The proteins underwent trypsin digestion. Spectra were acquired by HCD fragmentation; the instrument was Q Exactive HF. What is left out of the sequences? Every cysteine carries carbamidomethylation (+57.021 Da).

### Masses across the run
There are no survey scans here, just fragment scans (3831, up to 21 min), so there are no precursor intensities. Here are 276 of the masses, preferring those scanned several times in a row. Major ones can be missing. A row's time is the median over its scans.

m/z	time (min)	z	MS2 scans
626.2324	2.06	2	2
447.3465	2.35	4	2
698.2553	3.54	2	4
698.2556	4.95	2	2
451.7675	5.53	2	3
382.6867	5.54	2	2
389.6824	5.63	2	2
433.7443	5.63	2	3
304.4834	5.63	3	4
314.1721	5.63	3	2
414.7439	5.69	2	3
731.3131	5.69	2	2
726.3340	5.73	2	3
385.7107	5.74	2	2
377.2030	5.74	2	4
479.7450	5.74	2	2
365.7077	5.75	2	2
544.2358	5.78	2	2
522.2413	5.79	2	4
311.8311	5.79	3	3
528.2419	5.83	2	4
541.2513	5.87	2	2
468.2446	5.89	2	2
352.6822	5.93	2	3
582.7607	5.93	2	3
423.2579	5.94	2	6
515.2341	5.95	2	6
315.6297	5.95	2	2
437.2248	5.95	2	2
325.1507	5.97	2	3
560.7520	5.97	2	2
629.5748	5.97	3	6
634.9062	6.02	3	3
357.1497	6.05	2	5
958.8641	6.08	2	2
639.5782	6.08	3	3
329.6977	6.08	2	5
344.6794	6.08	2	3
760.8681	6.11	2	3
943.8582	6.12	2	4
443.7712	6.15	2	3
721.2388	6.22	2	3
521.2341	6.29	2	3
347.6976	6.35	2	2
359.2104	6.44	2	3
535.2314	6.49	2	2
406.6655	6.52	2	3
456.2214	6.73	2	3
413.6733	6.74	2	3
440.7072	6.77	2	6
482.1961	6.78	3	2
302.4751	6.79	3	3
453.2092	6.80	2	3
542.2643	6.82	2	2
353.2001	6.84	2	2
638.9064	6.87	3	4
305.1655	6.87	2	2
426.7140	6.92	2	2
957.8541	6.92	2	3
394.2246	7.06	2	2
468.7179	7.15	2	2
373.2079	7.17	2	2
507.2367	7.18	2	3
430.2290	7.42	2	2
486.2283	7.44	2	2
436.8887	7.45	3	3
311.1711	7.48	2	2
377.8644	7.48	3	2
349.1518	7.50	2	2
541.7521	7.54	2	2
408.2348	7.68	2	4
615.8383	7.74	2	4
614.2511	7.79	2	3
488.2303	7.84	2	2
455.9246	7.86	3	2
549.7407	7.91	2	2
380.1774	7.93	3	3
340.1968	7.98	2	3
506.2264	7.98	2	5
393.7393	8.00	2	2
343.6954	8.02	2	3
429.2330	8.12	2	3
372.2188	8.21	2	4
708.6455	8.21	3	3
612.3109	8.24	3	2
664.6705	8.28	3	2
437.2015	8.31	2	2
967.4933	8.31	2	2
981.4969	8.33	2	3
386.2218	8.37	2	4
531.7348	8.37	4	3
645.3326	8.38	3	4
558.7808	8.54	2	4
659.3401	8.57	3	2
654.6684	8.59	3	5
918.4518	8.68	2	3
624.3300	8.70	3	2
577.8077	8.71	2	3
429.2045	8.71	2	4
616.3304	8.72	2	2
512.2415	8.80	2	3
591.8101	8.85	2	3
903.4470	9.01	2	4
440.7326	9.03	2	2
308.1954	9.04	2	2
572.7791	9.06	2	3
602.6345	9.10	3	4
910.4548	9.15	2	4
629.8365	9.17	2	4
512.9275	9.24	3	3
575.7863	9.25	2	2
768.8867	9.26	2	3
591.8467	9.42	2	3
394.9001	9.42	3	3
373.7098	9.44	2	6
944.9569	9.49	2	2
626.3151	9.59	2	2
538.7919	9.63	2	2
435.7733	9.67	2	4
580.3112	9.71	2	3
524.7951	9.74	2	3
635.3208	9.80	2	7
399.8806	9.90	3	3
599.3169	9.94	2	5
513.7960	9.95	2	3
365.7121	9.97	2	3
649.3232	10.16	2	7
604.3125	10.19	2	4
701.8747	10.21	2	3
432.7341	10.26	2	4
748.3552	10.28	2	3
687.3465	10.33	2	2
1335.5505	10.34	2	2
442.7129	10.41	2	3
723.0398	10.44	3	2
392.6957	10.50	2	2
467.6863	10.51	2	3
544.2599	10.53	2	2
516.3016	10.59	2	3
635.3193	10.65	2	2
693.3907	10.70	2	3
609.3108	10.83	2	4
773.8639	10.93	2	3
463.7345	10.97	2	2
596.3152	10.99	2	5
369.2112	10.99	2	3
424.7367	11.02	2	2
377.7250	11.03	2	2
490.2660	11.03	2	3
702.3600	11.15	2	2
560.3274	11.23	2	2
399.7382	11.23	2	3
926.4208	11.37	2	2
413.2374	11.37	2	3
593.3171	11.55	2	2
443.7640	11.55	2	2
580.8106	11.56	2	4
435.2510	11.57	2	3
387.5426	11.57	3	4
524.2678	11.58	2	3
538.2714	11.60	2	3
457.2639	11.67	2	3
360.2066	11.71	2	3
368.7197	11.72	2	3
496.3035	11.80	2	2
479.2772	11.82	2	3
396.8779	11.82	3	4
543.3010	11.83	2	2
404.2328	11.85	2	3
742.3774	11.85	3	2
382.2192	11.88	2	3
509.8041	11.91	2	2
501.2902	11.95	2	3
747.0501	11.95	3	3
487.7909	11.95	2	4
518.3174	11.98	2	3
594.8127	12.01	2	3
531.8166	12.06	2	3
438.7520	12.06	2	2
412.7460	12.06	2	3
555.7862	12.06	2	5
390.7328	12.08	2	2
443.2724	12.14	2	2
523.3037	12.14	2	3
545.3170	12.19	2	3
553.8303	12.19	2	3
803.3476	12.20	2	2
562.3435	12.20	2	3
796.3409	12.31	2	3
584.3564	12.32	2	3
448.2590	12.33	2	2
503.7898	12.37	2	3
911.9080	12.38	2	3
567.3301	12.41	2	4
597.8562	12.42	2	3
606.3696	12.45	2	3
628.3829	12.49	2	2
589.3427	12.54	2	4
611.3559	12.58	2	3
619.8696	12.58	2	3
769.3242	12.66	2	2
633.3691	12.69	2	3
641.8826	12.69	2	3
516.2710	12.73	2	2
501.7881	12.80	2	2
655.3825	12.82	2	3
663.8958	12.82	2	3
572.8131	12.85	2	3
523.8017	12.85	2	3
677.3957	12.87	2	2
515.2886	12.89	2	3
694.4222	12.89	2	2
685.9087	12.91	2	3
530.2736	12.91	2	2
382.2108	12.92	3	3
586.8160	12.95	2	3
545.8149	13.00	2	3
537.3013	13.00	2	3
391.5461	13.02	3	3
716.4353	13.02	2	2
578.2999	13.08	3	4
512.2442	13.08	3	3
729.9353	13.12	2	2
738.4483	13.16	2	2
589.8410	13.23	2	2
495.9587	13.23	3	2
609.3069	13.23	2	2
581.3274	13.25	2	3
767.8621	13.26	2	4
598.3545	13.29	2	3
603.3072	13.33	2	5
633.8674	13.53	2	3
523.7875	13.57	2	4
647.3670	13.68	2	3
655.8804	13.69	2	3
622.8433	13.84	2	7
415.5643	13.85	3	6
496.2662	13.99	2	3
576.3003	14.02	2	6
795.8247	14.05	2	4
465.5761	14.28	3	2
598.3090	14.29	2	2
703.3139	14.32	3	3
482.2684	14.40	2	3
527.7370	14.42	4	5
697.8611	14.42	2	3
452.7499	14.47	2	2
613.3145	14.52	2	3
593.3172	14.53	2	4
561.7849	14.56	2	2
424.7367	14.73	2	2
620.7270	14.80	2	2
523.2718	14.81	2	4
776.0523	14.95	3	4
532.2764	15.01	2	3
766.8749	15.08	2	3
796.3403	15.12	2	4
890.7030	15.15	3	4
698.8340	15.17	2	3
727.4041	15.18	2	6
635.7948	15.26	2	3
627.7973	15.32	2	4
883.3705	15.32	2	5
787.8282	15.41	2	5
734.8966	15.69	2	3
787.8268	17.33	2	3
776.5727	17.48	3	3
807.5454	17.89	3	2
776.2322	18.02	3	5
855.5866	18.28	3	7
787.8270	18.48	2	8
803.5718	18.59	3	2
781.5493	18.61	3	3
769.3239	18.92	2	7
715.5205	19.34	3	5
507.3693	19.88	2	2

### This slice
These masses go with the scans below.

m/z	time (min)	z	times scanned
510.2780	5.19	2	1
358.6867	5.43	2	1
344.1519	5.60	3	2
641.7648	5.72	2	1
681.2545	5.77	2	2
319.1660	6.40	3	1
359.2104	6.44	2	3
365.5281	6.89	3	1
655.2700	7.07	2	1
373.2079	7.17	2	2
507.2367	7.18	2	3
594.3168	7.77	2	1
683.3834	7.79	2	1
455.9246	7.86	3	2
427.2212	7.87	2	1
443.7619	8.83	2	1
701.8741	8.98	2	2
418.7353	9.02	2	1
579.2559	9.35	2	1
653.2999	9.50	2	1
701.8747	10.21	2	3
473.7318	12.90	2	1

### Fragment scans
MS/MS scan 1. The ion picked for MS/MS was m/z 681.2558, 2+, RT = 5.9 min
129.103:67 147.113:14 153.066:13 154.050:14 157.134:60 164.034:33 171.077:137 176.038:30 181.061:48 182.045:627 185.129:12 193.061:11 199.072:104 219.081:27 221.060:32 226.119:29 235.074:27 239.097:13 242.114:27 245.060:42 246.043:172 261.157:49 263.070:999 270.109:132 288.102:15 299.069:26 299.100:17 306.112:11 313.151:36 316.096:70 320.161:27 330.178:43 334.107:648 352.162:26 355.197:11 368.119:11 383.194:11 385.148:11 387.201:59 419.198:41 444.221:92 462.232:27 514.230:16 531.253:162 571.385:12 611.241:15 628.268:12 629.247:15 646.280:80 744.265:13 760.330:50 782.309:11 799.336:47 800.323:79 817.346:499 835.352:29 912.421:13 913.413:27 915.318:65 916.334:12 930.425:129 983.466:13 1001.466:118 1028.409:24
Labelled peaks: y1+ +K 147.113; y2+ +N 261.157; y7+ 744.265; y9+ +GN 915.318; y10+ +I 1028.409; b2+ +DM(ox) 263.070; b3+ +A 334.107; y1-H2O+ 129.103; y3-H3PO4+ 330.178; y4-H3PO4+ 387.201; y5-H3PO4+ 444.221; y6-H3PO4+ 531.253; y7-H3PO4+ 646.280; y8-H3PO4+ 760.330; y9-H3PO4+ 817.346; y10-H3PO4+ 930.425; y11-H3PO4+ 1001.466; b2-CH4SO+ 199.072; b2-H2O+ 245.060; b3-CH4SO+ 270.109; b3-H2O+ 316.096; b4-CH4SO+ 383.194; a2+ 235.074; a3+ 306.112; AI-CO internal 157.134; AI internal 185.129; M(ox)A internal 219.081
Top candidate: DM(ox)AIGNDSGGS(ph)NK (confidence 85%); alternatively DM(ox)AIGNDS(ph)GGSNK (confidence 10%)

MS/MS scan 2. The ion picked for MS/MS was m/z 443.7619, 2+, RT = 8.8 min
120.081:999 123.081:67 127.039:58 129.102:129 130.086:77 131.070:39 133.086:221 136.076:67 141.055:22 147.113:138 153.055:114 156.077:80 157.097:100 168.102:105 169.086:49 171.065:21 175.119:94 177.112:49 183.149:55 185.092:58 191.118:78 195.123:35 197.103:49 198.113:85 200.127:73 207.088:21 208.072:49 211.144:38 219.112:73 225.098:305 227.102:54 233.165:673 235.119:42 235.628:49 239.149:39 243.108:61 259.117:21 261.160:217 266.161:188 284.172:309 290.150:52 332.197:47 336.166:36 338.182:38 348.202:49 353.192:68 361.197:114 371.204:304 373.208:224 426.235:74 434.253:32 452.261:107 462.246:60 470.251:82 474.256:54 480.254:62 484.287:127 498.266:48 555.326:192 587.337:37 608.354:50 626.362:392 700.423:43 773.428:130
Labelled peaks: y1+ +K 147.113; y2+ +H 284.172; y3+ +S 371.204; y4+ +I 484.287; y5+ +A 555.326; y6+ +A 626.362; y7+ +F 773.428; b2+ +LF 261.160; b3+ +A 332.197; y1-H2O+ 129.102; y1-NH3+ 130.086; y2-H2O+ 266.161; y3-H2O+ 353.192; y6-H2O+ 608.354; a2+ 233.165; FA-CO internal 191.118; SH-CO internal 197.103; SH-H2O internal 207.088; FA internal 219.112; SH internal 225.098; FAA internal 290.150; ISH internal 338.182; imm F 120.081
Top candidate: LFAAISHK (confidence 99%)

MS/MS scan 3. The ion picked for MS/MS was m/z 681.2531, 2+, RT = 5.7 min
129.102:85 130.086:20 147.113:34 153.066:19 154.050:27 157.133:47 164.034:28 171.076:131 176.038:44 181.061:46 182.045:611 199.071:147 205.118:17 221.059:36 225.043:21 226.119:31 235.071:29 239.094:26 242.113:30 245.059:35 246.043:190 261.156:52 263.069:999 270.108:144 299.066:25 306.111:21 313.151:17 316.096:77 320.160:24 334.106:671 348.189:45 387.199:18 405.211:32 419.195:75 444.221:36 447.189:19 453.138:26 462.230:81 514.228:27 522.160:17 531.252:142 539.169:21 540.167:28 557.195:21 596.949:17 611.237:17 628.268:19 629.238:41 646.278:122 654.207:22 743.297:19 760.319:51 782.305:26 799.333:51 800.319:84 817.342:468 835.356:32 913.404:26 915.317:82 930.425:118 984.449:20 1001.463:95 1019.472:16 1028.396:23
Same precursor as scan 1 and at about the same time. A modification may sit on another residue here, which would move the fragments between the two sites. Recurring here: that scan's b2+, b3+, y1+, y2+, y9+ and y10+.
Labelled peaks: y1+ +K 147.113; y2+ +N 261.156; y3+ +S 348.189; y4+ +G 405.211; y5+ +G 462.230; y6+ +S(ph) 629.238; y9+ +GND 915.317; y10+ +I 1028.396; b2+ +DM(ox) 263.069; b3+ +A 334.106; b4+ +I 447.189; y1-H2O+ 129.102; y1-NH3+ 130.086; y4-H2O+ 387.199; y5-H2O+ 444.221; y6-H3PO4+ 531.252; y7-H3PO4+ 646.278; y8-H3PO4+ 760.319; y9-H3PO4+ 817.342; y10-H3PO4+ 930.425; y11-H3PO4+ 1001.463; b2-CH4SO+ 199.071; b2-H2O+ 245.059; b3-CH4SO+ 270.108; b3-H2O+ 316.096; a2+ 235.071; a3+ 306.111; a4+ 419.195
Top candidate: DM(ox)AIGNDS(ph)GGSNK (confidence 99%)

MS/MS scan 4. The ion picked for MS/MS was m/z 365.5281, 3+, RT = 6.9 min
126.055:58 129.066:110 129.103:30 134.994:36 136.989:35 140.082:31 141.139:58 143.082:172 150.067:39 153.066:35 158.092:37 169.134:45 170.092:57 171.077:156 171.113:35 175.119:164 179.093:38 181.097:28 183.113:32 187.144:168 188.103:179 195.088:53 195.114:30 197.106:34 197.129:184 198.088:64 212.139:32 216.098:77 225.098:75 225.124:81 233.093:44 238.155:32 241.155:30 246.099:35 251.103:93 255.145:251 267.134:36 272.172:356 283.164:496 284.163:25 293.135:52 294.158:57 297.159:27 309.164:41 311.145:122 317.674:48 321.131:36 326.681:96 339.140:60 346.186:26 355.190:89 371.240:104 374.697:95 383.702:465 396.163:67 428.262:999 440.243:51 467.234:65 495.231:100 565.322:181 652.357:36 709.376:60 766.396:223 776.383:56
Labelled peaks: y1+ +R 175.119; y2+ +P 272.172; y3+ +V 371.240; y4+ +G 428.262; y5+ +H 565.322; y5++ 283.164; y6+ +S 652.357; y6++ 326.681; y7+ +G 709.376; y7++ 355.190; y8+ +G 766.396; y8++ 383.702; y9++ +L 440.243; b2+ +NT 216.098; y1-NH3+ 158.092; y2-NH3+ 255.145; y6-H2O++ 317.674; y7-H2O++ 346.186; y8-H2O++ 374.697; b2-H2O+ 198.088; a2+ 188.103; VP-CO internal 169.134; LG internal 171.113; HG internal 195.088; VP internal 197.129; SH internal 225.098; HGV internal 294.158; GGSH internal 339.140
Top candidate: NTLGGSHGVPR (confidence 99%)

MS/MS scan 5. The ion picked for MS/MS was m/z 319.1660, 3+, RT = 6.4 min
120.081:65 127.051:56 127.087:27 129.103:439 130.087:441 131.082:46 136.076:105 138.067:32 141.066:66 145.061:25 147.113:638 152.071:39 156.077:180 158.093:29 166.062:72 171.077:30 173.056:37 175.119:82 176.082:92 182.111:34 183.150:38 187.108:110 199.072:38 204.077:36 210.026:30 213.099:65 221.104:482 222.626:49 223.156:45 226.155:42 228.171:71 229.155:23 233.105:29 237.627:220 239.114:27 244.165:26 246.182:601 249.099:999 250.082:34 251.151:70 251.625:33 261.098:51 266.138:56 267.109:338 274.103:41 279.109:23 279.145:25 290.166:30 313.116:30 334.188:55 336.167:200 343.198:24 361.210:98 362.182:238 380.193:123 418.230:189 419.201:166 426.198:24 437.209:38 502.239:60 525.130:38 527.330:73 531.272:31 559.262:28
Labelled peaks: y1+ +K 147.113; y2+ +V 246.182; y3+ +D 361.210; y4+ +G 418.230; b2+ +EH 267.109; b3+ +L 380.193; y1-H2O+ 129.103; y1-NH3+ 130.087; y2-H2O+ 228.171; y2-NH3+ 229.155; y3-H2O+ 343.198; b2-H2O+ 249.099; b3-H2O+ 362.182; b4-H2O+ 419.201; a2+ 239.114; GD-CO internal 145.061; GD internal 173.056; HL-CO internal 223.156; HL internal 251.151; TGD internal 274.103
Top candidate: EHLGTGDVK (confidence 99%)

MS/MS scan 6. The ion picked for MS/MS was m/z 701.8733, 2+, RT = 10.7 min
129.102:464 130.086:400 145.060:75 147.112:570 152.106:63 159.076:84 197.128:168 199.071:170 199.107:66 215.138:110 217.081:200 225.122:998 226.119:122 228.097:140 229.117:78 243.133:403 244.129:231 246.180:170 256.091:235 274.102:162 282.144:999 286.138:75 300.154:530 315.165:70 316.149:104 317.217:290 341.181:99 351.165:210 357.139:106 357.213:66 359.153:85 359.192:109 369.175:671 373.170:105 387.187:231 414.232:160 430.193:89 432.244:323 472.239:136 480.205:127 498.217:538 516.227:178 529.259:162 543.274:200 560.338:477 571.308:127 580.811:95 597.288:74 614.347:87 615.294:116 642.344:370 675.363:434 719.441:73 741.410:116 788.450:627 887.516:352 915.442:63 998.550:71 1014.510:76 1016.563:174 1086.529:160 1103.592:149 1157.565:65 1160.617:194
Labelled peaks: y1+ +K 147.112; y2+ +V 246.180; y3+ +A 317.217; y4+ +D 432.244; y5+ +K 560.338; y6+ +D 675.363; y7+ +L 788.450; y8+ +V 887.516; y9+ +E 1016.563; y10+ +S 1103.592; y11+ +G 1160.617; y11++ 580.811; b2+ +(fo)-LT 243.133; b3+ +G 300.154; b4+ +S 387.187; b5+ +E 516.227; b6+ +V 615.294; b10+ 1086.529; b11+ +A 1157.565; y1-H2O+ 129.102; y1-NH3+ 130.086; y4-H2O+ 414.232; y9-H2O+ 998.550; b2-H2O+ 225.122; b3-H2O+ 282.144; b4-H2O+ 369.175; b5-H2O+ 498.217; b6-H2O+ 597.288; a2+ 215.138; a4+ 359.192; GS internal 145.060; TG internal 159.076; SE-H2O internal 199.071; SE internal 217.081; EV internal 229.117; DK internal 244.129; GSE-H2O internal 256.091; GSE internal 274.102; DAV internal 286.138; KDA internal 315.165; SEV internal 316.149; LDK internal 357.213; DKD internal 359.153; GSEV internal 373.170; DKDA internal 430.193; LDKD internal 472.239
Top candidate: (fo)-LTGSEVLDKDAVK (confidence 90%)

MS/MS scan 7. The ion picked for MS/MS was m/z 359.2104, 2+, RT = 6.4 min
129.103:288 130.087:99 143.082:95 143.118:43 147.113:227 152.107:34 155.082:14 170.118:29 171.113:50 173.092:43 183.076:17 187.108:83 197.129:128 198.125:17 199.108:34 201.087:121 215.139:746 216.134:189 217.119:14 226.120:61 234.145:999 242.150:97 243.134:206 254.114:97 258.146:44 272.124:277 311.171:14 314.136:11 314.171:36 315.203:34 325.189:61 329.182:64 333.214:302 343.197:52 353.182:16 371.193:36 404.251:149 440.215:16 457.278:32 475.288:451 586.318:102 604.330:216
Labelled peaks: y1+ +K 147.113; y2+ +S 234.145; y3+ +V 333.214; y4+ +A 404.251; y5+ +A 475.288; y6+ +E 604.330; b2+ +LE 243.134; b3+ +A 314.171; y1-H2O+ 129.103; y1-NH3+ 130.087; y2-H2O+ 216.134; y2-NH3+ 217.119; y3-H2O+ 315.203; y5-H2O+ 457.278; y6-H2O+ 586.318; a2+ 215.139; AA internal 143.082; AV-CO internal 143.118; AV internal 171.113; EA-CO internal 173.092; EA-H2O internal 183.076; VS internal 187.108; EA internal 201.087; AAV internal 242.150; EAA-H2O internal 254.114; AVS internal 258.146; EAA internal 272.124; AAVS internal 329.182; EAAV internal 371.193
Top candidate: LEAAVSK (confidence 99%)

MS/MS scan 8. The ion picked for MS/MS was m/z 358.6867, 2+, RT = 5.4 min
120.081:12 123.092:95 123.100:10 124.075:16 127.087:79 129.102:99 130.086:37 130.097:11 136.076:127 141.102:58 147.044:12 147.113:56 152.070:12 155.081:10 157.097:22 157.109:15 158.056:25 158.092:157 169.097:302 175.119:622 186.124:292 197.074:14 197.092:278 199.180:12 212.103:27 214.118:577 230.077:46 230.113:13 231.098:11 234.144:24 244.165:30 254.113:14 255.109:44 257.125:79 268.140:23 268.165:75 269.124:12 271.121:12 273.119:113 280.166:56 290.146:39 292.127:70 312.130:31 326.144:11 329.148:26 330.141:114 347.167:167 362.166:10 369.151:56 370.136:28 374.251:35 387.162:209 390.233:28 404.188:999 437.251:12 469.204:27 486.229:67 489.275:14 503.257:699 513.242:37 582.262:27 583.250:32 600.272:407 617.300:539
Labelled peaks: y1+ +R 175.119; y2+ +D 290.146; y3+ +G 347.167; y4+ +G 404.188; y5+ +V 503.257; y6+ +N 617.300; b2+ +VN 214.118; y1-H2O+ 157.109; y1-NH3+ 158.092; y2-NH3+ 273.119; y3-NH3+ 330.141; y4-NH3+ 387.162; y5-NH3+ 486.229; y6-NH3+ 600.272; b2-NH3+ 197.092; a2+ 186.124; VG-CO internal 129.102; VG internal 157.097; GGD internal 230.077; VGGD internal 329.148
Top candidate: VNVGGDR (confidence 99%)

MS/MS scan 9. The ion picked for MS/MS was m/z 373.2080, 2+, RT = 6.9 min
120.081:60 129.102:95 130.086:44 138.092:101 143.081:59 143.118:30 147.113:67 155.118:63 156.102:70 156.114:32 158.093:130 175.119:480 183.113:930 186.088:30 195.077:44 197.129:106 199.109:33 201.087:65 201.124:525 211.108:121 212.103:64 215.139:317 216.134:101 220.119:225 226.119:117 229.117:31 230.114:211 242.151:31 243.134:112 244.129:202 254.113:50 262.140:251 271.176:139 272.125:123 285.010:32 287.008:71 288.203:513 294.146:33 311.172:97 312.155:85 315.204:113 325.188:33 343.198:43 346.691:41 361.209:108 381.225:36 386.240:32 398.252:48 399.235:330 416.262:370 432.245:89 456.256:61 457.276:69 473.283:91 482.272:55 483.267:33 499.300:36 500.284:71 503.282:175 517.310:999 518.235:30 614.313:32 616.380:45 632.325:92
Compared with scan 7, this peptide measures about 28.00 Da heavier. Recurring here: that scan's b2+ and y1+. Moved by the same mass: scan 7's y2+ to 262.140, y3+ to 361.209, y4+ to 432.245, y5+ to 503.282, y6+ to 632.325.
Labelled peaks: y1+ +K 147.113; y2+ +S(fo) 262.140; y3+ +V 361.209; y4+ +A 432.245; y5+ +A 503.282; y6+ +E 632.325; b2+ +LE 243.134; y1-H2O+ 129.102; y1-NH3+ 130.086; y2-H2O+ 244.129; y3-H2O+ 343.198; y6-H2O+ 614.313; a2+ 215.139
Top candidate: LEAAVS(fo)K (confidence 90%)

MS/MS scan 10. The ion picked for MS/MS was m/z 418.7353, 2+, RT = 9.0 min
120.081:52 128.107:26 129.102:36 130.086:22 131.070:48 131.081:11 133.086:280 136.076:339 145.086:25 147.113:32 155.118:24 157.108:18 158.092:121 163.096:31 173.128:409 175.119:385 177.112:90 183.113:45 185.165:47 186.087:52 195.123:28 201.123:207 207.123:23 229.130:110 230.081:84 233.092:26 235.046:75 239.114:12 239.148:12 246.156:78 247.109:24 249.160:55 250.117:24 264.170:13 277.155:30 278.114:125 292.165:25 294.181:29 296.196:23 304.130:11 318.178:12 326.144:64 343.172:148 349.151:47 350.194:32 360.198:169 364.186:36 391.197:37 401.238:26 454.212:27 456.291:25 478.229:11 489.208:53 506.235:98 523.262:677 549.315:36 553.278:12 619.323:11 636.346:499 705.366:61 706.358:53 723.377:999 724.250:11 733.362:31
Labelled peaks: y1+ +R 175.119; y2+ +A 246.156; y3+ +N 360.198; y4+ +Y 523.262; y5+ +I 636.346; y6+ +S 723.377; b2+ +IS 201.123; y1-H2O+ 157.108; y1-NH3+ 158.092; y2-NH3+ 229.130; y3-NH3+ 343.172; y4-NH3+ 506.235; y5-NH3+ 619.323; y6-H2O+ 705.366; y6-NH3+ 706.358; b2-H2O+ 183.113; b3-H2O+ 296.196; a2+ 173.128; NA internal 186.087; IY-CO internal 249.160; YN-CO internal 250.117; IY internal 277.155; YN internal 278.114; YNA internal 349.151; SIY internal 364.186; IYN internal 391.197; SIYN internal 478.229; imm Y 136.076
Top candidate: ISIYNAR (confidence 99%)

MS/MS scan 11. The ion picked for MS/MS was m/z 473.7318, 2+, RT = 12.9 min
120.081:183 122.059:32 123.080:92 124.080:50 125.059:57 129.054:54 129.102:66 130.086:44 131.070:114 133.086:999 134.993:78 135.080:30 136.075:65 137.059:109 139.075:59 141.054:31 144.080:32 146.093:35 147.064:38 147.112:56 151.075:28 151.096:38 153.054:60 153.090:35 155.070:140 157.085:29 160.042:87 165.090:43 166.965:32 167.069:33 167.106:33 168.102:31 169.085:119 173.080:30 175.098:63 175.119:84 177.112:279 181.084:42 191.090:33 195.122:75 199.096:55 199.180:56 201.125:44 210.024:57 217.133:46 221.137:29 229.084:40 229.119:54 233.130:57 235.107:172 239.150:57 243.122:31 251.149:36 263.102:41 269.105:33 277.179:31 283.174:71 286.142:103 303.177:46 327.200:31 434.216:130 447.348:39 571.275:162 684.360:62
Labelled peaks: y1+ +R 175.119; y2+ +Q 303.177; y3+ +M 434.216; y4+ +H 571.275; y4++ 286.142; y5+ +L 684.360; b2+ +DF 263.102; a2+ 235.107; imm F 120.081
Top candidate: DFLHMQR (confidence 98%)

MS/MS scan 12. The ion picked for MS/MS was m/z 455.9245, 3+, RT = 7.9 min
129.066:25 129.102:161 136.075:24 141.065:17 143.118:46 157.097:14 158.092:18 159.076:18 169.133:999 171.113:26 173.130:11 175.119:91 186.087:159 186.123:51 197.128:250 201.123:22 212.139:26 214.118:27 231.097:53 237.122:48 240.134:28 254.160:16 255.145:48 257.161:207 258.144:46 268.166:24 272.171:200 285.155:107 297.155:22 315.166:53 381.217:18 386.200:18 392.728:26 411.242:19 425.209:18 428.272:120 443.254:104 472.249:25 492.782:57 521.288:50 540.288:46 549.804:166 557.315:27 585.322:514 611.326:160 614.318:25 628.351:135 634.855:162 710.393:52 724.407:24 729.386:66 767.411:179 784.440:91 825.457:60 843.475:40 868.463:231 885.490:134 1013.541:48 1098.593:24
Labelled peaks: y1+ +R 175.119; y2+ +P 272.171; y3+ +R 428.272; y4+ +E 557.315; y5+ +A 628.351; y7+ +GV 784.440; y7++ 392.728; y8+ +T 885.490; y9++ +V 492.782; y10++ +G 521.288; y11+ +G 1098.593; y11++ 549.804; y12++ +A 585.322; y13++ +V 634.855; b2+ +PV 197.128; b3+ +A 268.166; y1-NH3+ 158.092; y2-H2O+ 254.160; y2-NH3+ 255.145; y3-NH3+ 411.242; y4-NH3+ 540.288; y5-NH3+ 611.326; y6-NH3+ 710.393; y7-NH3+ 767.411; y8-NH3+ 868.463; a2+ 169.133; AG internal 129.066; GV-CO internal 129.102; TG-H2O internal 141.065; VA-CO internal 143.118; GV internal 157.097; TG internal 159.076; VA internal 171.113; VT-CO internal 173.130; AGG internal 186.087; VT internal 201.123; GGV internal 214.118; GVT-H2O internal 240.134; GVT internal 258.144; VAGG internal 285.155; GGVT internal 315.166
Top candidate: PVAGGVTGVAERPR (confidence 99%)

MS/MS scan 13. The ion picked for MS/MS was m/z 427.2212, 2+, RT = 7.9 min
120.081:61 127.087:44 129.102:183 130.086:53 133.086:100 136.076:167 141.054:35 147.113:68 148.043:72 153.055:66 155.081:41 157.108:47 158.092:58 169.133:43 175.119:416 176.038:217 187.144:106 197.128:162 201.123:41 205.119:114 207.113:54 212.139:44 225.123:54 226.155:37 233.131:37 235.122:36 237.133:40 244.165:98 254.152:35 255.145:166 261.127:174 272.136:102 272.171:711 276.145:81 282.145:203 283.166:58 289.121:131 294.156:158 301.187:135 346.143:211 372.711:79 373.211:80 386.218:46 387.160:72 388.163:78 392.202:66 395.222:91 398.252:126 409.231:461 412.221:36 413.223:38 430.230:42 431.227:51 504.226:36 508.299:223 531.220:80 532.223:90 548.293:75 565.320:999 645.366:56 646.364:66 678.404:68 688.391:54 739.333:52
Labelled peaks: y1+ +R 175.119; y2+ +P 272.171; y3+ +H 409.231; y4+ +V 508.299; y5+ +G 565.320; y5++ 283.166; y6+ +I 678.404; b1+ +(fo)-M(ox) 176.038; b2+ +I 289.121; b3+ +G 346.143; y1-H2O+ 157.108; y1-NH3+ 158.092; y2-NH3+ 255.145; y3-NH3+ 392.202; y5-NH3+ 548.293; b2-CH4SO+ 225.123; b3-CH4SO+ 282.145; a1+ 148.043; a2+ 261.127; precursor-CH4SO++ 395.222; VH internal 237.133; GVH internal 294.156
Top candidate: (fo)-M(ox)IGVHPR (confidence 90%)

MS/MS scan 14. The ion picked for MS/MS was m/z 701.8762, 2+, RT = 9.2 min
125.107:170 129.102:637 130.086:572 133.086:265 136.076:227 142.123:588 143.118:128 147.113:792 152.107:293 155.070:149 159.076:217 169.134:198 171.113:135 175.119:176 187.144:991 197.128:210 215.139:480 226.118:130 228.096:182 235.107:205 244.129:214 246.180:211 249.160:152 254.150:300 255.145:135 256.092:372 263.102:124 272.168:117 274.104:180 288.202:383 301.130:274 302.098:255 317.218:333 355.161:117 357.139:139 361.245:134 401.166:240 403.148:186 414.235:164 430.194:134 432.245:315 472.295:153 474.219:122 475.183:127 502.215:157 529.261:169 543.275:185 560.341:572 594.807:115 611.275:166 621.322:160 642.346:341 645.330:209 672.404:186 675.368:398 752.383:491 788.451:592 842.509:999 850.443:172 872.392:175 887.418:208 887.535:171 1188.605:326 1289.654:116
The same precursor as scan 6, but 2 min earlier. A modification may sit on another residue here, which would move the fragments between the two sites. The peaks in common include scan 6's y1+, y2+, y3+, y4+, y5+, y6+ and y7+.
Labelled peaks: y1+ +K 147.113; y2+ +V 246.180; y3+ +A 317.218; y4+ +D 432.245; y5+ +K 560.341; y6+ +D 675.368; y7+ +L 788.451; y11+ 1188.605; y11++ 594.807; y12+ +T 1289.654; y12++ 645.330; b2+ +LT 215.139; y1-H2O+ 129.102; y1-NH3+ 130.086; y4-H2O+ 414.235; b2-H2O+ 197.128; b3-H2O+ 254.150; a2+ 187.144; TGS(fo)-H2O internal 256.092; TGS(fo) internal 274.104; GS(fo)E internal 302.098; GS(fo)EV internal 401.166; TGS(fo)E internal 403.148; DKDA internal 430.194
Top candidate: LTGS(fo)EVLDKDAVK (confidence 85%)

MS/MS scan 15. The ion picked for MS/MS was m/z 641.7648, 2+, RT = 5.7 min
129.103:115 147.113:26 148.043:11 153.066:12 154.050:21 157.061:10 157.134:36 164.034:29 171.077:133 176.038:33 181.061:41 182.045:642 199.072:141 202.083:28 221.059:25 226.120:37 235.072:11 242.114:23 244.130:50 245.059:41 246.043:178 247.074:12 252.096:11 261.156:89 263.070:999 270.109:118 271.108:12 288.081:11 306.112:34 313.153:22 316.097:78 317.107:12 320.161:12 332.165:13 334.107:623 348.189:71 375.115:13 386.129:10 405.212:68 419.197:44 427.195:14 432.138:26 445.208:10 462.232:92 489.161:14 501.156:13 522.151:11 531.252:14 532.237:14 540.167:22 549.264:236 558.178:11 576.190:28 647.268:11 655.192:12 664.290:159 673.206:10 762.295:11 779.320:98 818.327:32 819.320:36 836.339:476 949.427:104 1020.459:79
Against scan 3, this peptide measures about 78.98 Da lighter. The peaks in common include that scan's b2+, b3+, y1+, y2+, y3+, y4+ and y5+. Shifted by that mass: scan 3's y9+ to 836.339, y10+ to 949.427.
Labelled peaks: y1+ +K 147.113; y2+ +N 261.156; y3+ +S 348.189; y4+ +G 405.212; y5+ +G 462.232; y6+ +S 549.264; y7+ +D 664.290; y8+ +N(deam) 779.320; y9+ +G 836.339; y10+ +I 949.427; y11+ +A 1020.459; b2+ +DM(ox) 263.070; b3+ +A 334.107; y1-H2O+ 129.103; y2-NH3+ 244.130; y5-NH3+ 445.208; y6-H2O+ 531.252; y6-NH3+ 532.237; y7-NH3+ 647.268; y8-NH3+ 762.295; y9-H2O+ 818.327; y9-NH3+ 819.320; b2-CH4SO+ 199.072; b2-H2O+ 245.059; b3-CH4SO+ 270.109; b3-H2O+ 316.097; a2+ 235.072; a3+ 306.112; SN internal 202.083; GN(deam)D internal 288.081; DSGG internal 317.107; M(ox)AI internal 332.165; GN(deam)DS internal 375.115
Top candidate: DM(ox)AIGN(deam)DSGGSNK (confidence 99%)

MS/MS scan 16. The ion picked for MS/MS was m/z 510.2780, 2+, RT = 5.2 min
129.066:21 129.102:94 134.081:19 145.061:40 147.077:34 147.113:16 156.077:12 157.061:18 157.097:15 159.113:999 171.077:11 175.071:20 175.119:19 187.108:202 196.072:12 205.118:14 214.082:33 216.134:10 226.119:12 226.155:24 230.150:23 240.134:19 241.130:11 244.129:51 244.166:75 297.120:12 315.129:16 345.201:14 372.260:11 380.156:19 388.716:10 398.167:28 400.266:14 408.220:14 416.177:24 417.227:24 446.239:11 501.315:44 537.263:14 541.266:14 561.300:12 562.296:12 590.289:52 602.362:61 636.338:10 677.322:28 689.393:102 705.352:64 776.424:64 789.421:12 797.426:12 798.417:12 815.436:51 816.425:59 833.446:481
Labelled peaks: y1+ +K 147.113; y2+ +P 244.166; y3+ +R 400.266; y4+ +T 501.315; y5+ +T 602.362; y6+ +S 689.393; y6++ 345.201; y7+ +S 776.424; y7++ 388.716; y8+ +G 833.446; y8++ 417.227; b2+ +SV 187.108; b3+ +G 244.129; y1-H2O+ 129.102; y2-H2O+ 226.155; y8-H2O+ 815.436; y8-NH3+ 816.425; y8-H2O++ 408.220; b3-H2O+ 226.119; a2+ 159.113; a3+ 216.134; GS internal 145.061; SS-CO internal 147.077; SS-H2O internal 157.061; VG internal 157.097; SS internal 175.071; STTR internal 446.239
Top candidate: SVGSSTTRPK (confidence 99%)

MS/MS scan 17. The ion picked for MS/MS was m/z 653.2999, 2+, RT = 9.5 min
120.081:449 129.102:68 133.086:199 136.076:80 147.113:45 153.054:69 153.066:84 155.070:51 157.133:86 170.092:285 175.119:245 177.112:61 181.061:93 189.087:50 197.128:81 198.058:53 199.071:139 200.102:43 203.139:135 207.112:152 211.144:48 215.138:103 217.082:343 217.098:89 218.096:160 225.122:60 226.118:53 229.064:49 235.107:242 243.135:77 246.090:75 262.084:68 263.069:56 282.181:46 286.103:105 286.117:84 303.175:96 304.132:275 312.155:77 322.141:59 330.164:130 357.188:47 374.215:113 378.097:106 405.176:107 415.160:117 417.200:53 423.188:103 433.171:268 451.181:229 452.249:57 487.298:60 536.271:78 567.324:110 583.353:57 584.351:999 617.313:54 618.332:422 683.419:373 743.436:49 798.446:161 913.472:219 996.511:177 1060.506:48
Labelled peaks: y1+ +R 175.119; y2+ +Q 303.175; y3+ +A 374.215; y4+ +L 487.298; y5+ +P 584.351; y6+ +V 683.419; y7+ +D 798.446; y8+ +D 913.472; y9+ +M(ox) 1060.506; b2+ +NM 246.090; y3-NH3+ 357.188; y5-NH3+ 567.324; y9-CH4SO+ 996.511; b2-NH3+ 229.064; a2+ 218.096; PLA internal 282.181; DVP internal 312.155; M(ox)DD internal 378.097
Top candidate: NMM(ox)DDVPLAQR (confidence 99%)

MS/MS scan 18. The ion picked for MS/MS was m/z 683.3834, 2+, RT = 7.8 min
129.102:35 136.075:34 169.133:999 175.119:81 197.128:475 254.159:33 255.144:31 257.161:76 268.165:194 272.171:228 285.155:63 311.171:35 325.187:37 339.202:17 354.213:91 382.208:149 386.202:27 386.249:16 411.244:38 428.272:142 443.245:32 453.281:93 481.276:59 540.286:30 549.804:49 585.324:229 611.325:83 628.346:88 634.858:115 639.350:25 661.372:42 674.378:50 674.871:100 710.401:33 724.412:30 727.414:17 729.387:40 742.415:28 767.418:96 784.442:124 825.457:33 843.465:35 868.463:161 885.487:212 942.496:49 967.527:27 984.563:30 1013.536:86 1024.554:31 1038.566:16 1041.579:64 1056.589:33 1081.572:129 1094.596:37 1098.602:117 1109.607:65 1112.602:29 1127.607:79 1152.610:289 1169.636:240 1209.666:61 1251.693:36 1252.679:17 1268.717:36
Same neutral mass as scan 12, in a different charge state and at about the same time. Shared peaks include that scan's y3+, y5+, y7+, y8+, y11+, y11++, y12++ and y13++.
Labelled peaks: y1+ +R 175.119; y2+ +P 272.171; y3+ +R 428.272; y5+ +AE 628.346; y6+ +V 727.414; y7+ +G 784.442; y8+ +T 885.487; y8++ 443.245; y9+ +V 984.563; y10+ +G 1041.579; y11+ +G 1098.602; y11++ 549.804; y12+ +A 1169.636; y12++ 585.324; y13+ +V 1268.717; y13++ 634.858; b2+ +PV 197.128; b3+ +A 268.165; b4+ +G 325.187; b5+ +G 382.208; b6+ +V 481.276; b8+ +TG 639.350; b12+ 1094.596; y2-H2O+ 254.159; y2-NH3+ 255.144; y3-NH3+ 411.244; y4-NH3+ 540.286; y5-NH3+ 611.325; y7-NH3+ 767.418; y8-NH3+ 868.463; y9-NH3+ 967.527; y10-NH3+ 1024.554; y11-NH3+ 1081.572; y12-NH3+ 1152.610; a2+ 169.133; a5+ 354.213; a6+ 453.281; precursor-H2O++ 674.378; precursor-NH3++ 674.871; VAGG internal 285.155
Top candidate: PVAGGVTGVAERPR (confidence 99%)

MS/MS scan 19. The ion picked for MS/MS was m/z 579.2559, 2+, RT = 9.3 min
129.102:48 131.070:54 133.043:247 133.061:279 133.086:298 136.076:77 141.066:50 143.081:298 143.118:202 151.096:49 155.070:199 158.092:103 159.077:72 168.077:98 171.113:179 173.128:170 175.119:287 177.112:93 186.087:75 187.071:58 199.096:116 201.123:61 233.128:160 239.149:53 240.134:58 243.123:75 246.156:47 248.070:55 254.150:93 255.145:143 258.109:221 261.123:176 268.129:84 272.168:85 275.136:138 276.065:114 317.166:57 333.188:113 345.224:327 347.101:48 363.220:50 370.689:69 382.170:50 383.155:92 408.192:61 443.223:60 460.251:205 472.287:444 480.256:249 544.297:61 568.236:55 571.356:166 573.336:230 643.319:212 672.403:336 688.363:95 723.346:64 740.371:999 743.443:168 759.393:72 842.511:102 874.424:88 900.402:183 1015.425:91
Labelled peaks: y1+ +R 175.119; y2+ +A 246.156; y3+ +S 333.188; y4+ +F 480.256; y5+ +Y 643.319; y6+ +P 740.371; y6++ 370.689; y7+ +C 900.402; y8+ +D 1015.425; b2+ +AA 143.081; b3+ +D 258.109; y1-NH3+ 158.092; y6-NH3+ 723.346; ADC internal 347.101; PYF internal 408.192; imm C(cam) 133.043; imm Y 136.076
Top candidate: AADCPYFSAR (confidence 99%)

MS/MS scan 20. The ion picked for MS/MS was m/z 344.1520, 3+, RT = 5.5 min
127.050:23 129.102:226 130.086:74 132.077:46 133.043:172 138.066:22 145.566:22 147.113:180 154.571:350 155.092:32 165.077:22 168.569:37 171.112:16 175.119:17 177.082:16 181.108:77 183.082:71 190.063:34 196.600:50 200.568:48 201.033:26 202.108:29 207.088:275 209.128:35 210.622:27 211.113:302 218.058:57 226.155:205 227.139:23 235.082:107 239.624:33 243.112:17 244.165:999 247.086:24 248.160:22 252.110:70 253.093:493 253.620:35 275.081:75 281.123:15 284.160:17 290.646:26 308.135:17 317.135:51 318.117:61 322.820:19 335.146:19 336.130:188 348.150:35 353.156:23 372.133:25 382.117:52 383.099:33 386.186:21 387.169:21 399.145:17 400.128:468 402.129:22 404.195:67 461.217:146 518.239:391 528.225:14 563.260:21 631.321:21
Labelled peaks: y1+ +K 147.113; y2+ +P 244.165; y3+ +C 404.195; y4+ +G 461.217; y5+ +G 518.239; y6+ +L 631.321; y6+++ 211.113; b2+ +HN(deam) 253.093; b2++ 127.050; b3+ +M(ox) 400.128; b3++ 200.568; y1-H2O+ 129.102; y1-NH3+ 130.086; y2-H2O+ 226.155; y2-NH3+ 227.139; y3-H2O+ 386.186; y3-NH3+ 387.169; b2-H2O+ 235.082; b3-CH4SO+ 336.130; b3-H2O+ 382.117; b3-NH3+ 383.099; b6-CH4SO+ 563.260; a3+ 372.133; precursor-CH4SO+++ 322.820; LG internal 171.112; GC-CO internal 190.063; GC internal 218.058; GGC internal 275.081; imm C(cam) 133.043
Top candidate: HN(deam)M(ox)LGGCPK (confidence 98%)

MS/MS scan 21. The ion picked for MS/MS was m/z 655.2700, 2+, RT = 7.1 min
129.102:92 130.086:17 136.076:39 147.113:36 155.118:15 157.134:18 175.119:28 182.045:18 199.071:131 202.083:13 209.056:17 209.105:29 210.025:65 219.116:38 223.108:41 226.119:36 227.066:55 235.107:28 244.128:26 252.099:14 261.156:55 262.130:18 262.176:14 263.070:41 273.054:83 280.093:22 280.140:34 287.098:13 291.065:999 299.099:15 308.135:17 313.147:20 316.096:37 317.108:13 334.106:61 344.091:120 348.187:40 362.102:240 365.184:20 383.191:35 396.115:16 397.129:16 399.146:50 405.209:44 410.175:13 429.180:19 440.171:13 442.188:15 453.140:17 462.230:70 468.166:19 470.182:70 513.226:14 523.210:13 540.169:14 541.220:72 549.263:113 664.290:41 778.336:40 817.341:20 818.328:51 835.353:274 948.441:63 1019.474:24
Relative to scan 15, this peptide measures about 27.01 Da heavier. Recurring here: scan 15's y1+, y2+, y3+, y4+, y5+, y6+ and y7+.
Labelled peaks: y1+ +K 147.113; y2+ +N 261.156; y3+ +S 348.187; y4+ +G 405.209; y5+ +G 462.230; y6+ +S 549.263; y7+ +D 664.290; y8+ +N 778.336; y9+ +G 835.353; y10+ +I 948.441; y11+ +A 1019.474; b2+ +(fo)-DM(ox) 291.065; b3+ +A 362.102; y1-H2O+ 129.102; y1-NH3+ 130.086; y2-NH3+ 244.128; y9-H2O+ 817.341; y9-NH3+ 818.328; b2-CH4SO+ 227.066; b2-H2O+ 273.054; b3-H2O+ 344.091; a2+ 263.070; a3+ 334.106; SN internal 202.083; GND internal 287.098; NDS-H2O internal 299.099; NDS internal 317.108
Top candidate: (fo)-DM(ox)AIGNDSGGSNK (confidence 85%)

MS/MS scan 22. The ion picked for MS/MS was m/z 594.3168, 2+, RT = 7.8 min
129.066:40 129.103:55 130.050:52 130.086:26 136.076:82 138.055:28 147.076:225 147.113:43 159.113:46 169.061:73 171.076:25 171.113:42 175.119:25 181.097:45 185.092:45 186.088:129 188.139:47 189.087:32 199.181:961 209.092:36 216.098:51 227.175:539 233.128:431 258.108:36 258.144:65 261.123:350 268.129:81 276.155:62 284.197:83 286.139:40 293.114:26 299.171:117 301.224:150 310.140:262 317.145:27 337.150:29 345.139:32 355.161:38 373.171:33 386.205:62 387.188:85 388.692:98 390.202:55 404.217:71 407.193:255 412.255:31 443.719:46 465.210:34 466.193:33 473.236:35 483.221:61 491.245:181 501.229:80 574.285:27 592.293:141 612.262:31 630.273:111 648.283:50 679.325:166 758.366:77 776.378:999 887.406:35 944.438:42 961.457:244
Labelled peaks: y1+ +K 147.113; y2+ +E 276.155; y3+ +Q 404.217; y4+ +S 491.245; y5+ +T 592.293; y6+ +S 679.325; y7+ +P 776.378; y7++ 388.692; y9+ +GQ 961.457; b2+ +LL 227.175; b3+ +G 284.197; b4+ +Q 412.255; y1-H2O+ 129.103; y1-NH3+ 130.086; y2-H2O+ 258.144; y3-H2O+ 386.205; y3-NH3+ 387.188; y4-H2O+ 473.236; y5-H2O+ 574.285; y7-H2O+ 758.366; y8-NH3+ 887.406; y8-H2O++ 443.719; y9-NH3+ 944.438; a2+ 199.181; ST-H2O internal 171.076; LG internal 171.113; PS internal 185.092; GQ internal 186.088; ST internal 189.087; SQ internal 216.098; QE internal 258.108; PST-H2O internal 268.129; PST internal 286.139; LGQ internal 299.171; TSQ internal 317.145; SQE internal 345.139; PSTS internal 373.171; PSTSQ internal 501.229; PSTSQE internal 630.273
Top candidate: LLGQPSTSQEK (confidence 99%)

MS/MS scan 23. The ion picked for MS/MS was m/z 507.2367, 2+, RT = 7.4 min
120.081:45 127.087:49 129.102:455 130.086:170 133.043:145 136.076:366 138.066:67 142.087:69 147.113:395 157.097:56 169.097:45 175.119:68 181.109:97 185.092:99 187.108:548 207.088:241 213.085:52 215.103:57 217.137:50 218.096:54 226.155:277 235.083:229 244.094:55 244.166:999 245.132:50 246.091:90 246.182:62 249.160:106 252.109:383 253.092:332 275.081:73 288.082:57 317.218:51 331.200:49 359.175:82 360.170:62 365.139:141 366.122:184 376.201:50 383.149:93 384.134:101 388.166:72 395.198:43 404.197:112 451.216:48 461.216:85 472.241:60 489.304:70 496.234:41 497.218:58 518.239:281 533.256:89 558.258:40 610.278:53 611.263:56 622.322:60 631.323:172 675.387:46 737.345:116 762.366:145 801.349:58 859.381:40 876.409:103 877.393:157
Against scan 20, this peptide measures about 16.98 Da lighter. Recurring here: scan 20's y1+, y2+, y3+, y4+, y5+ and y6+. Shifted by that mass: that scan's b3+ to 383.149.
Labelled peaks: y1+ +K 147.113; y2+ +P 244.166; y3+ +C 404.197; y4+ +G 461.216; y5+ +G 518.239; y6+ +L 631.323; y7+ +M 762.366; y8+ +N 876.409; b2+ +HN 252.109; b3+ +M 383.149; b4+ +L 496.234; b6+ +GG 610.278; y1-H2O+ 129.102; y1-NH3+ 130.086; y2-H2O+ 226.155; y8-NH3+ 859.381; b2-NH3+ 235.083; b3-H2O+ 365.139; b3-NH3+ 366.122; ML-CO internal 217.137; NM-CO internal 218.096; ML internal 245.132; NM internal 246.091; GGC internal 275.081; NML internal 359.175; LGGC internal 388.166; imm C(cam) 133.043
Top candidate: HNMLGGCPK (confidence 99%)

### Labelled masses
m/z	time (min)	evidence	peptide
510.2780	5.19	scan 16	SVGSSTTRPK
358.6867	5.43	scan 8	VNVGGDR
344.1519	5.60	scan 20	HN(deam)M(ox)LGGCPK
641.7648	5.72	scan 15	DM(ox)AIGN(deam)DSGGSNK
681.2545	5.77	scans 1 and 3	DM(ox)AIGNDS(ph)GGSNK
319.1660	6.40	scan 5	EHLGTGDVK
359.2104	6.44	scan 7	LEAAVSK
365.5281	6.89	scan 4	NTLGGSHGVPR
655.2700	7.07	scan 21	(fo)-DM(ox)AIGNDSGGSNK
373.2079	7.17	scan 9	LEAAVS(fo)K
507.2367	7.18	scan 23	HNMLGGCPK
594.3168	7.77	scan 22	LLGQPSTSQEK
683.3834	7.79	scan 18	PVAGGVTGVAERPR
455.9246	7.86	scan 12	PVAGGVTGVAERPR
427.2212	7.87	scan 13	(fo)-M(ox)IGVHPR
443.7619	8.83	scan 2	LFAAISHK
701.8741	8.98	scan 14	LTGS(fo)EVLDKDAVK
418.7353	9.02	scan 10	ISIYNAR
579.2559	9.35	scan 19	AADCPYFSAR
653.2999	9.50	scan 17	NMM(ox)DDVPLAQR
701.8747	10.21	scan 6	(fo)-LTGSEVLDKDAVK
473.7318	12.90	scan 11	DFLHMQR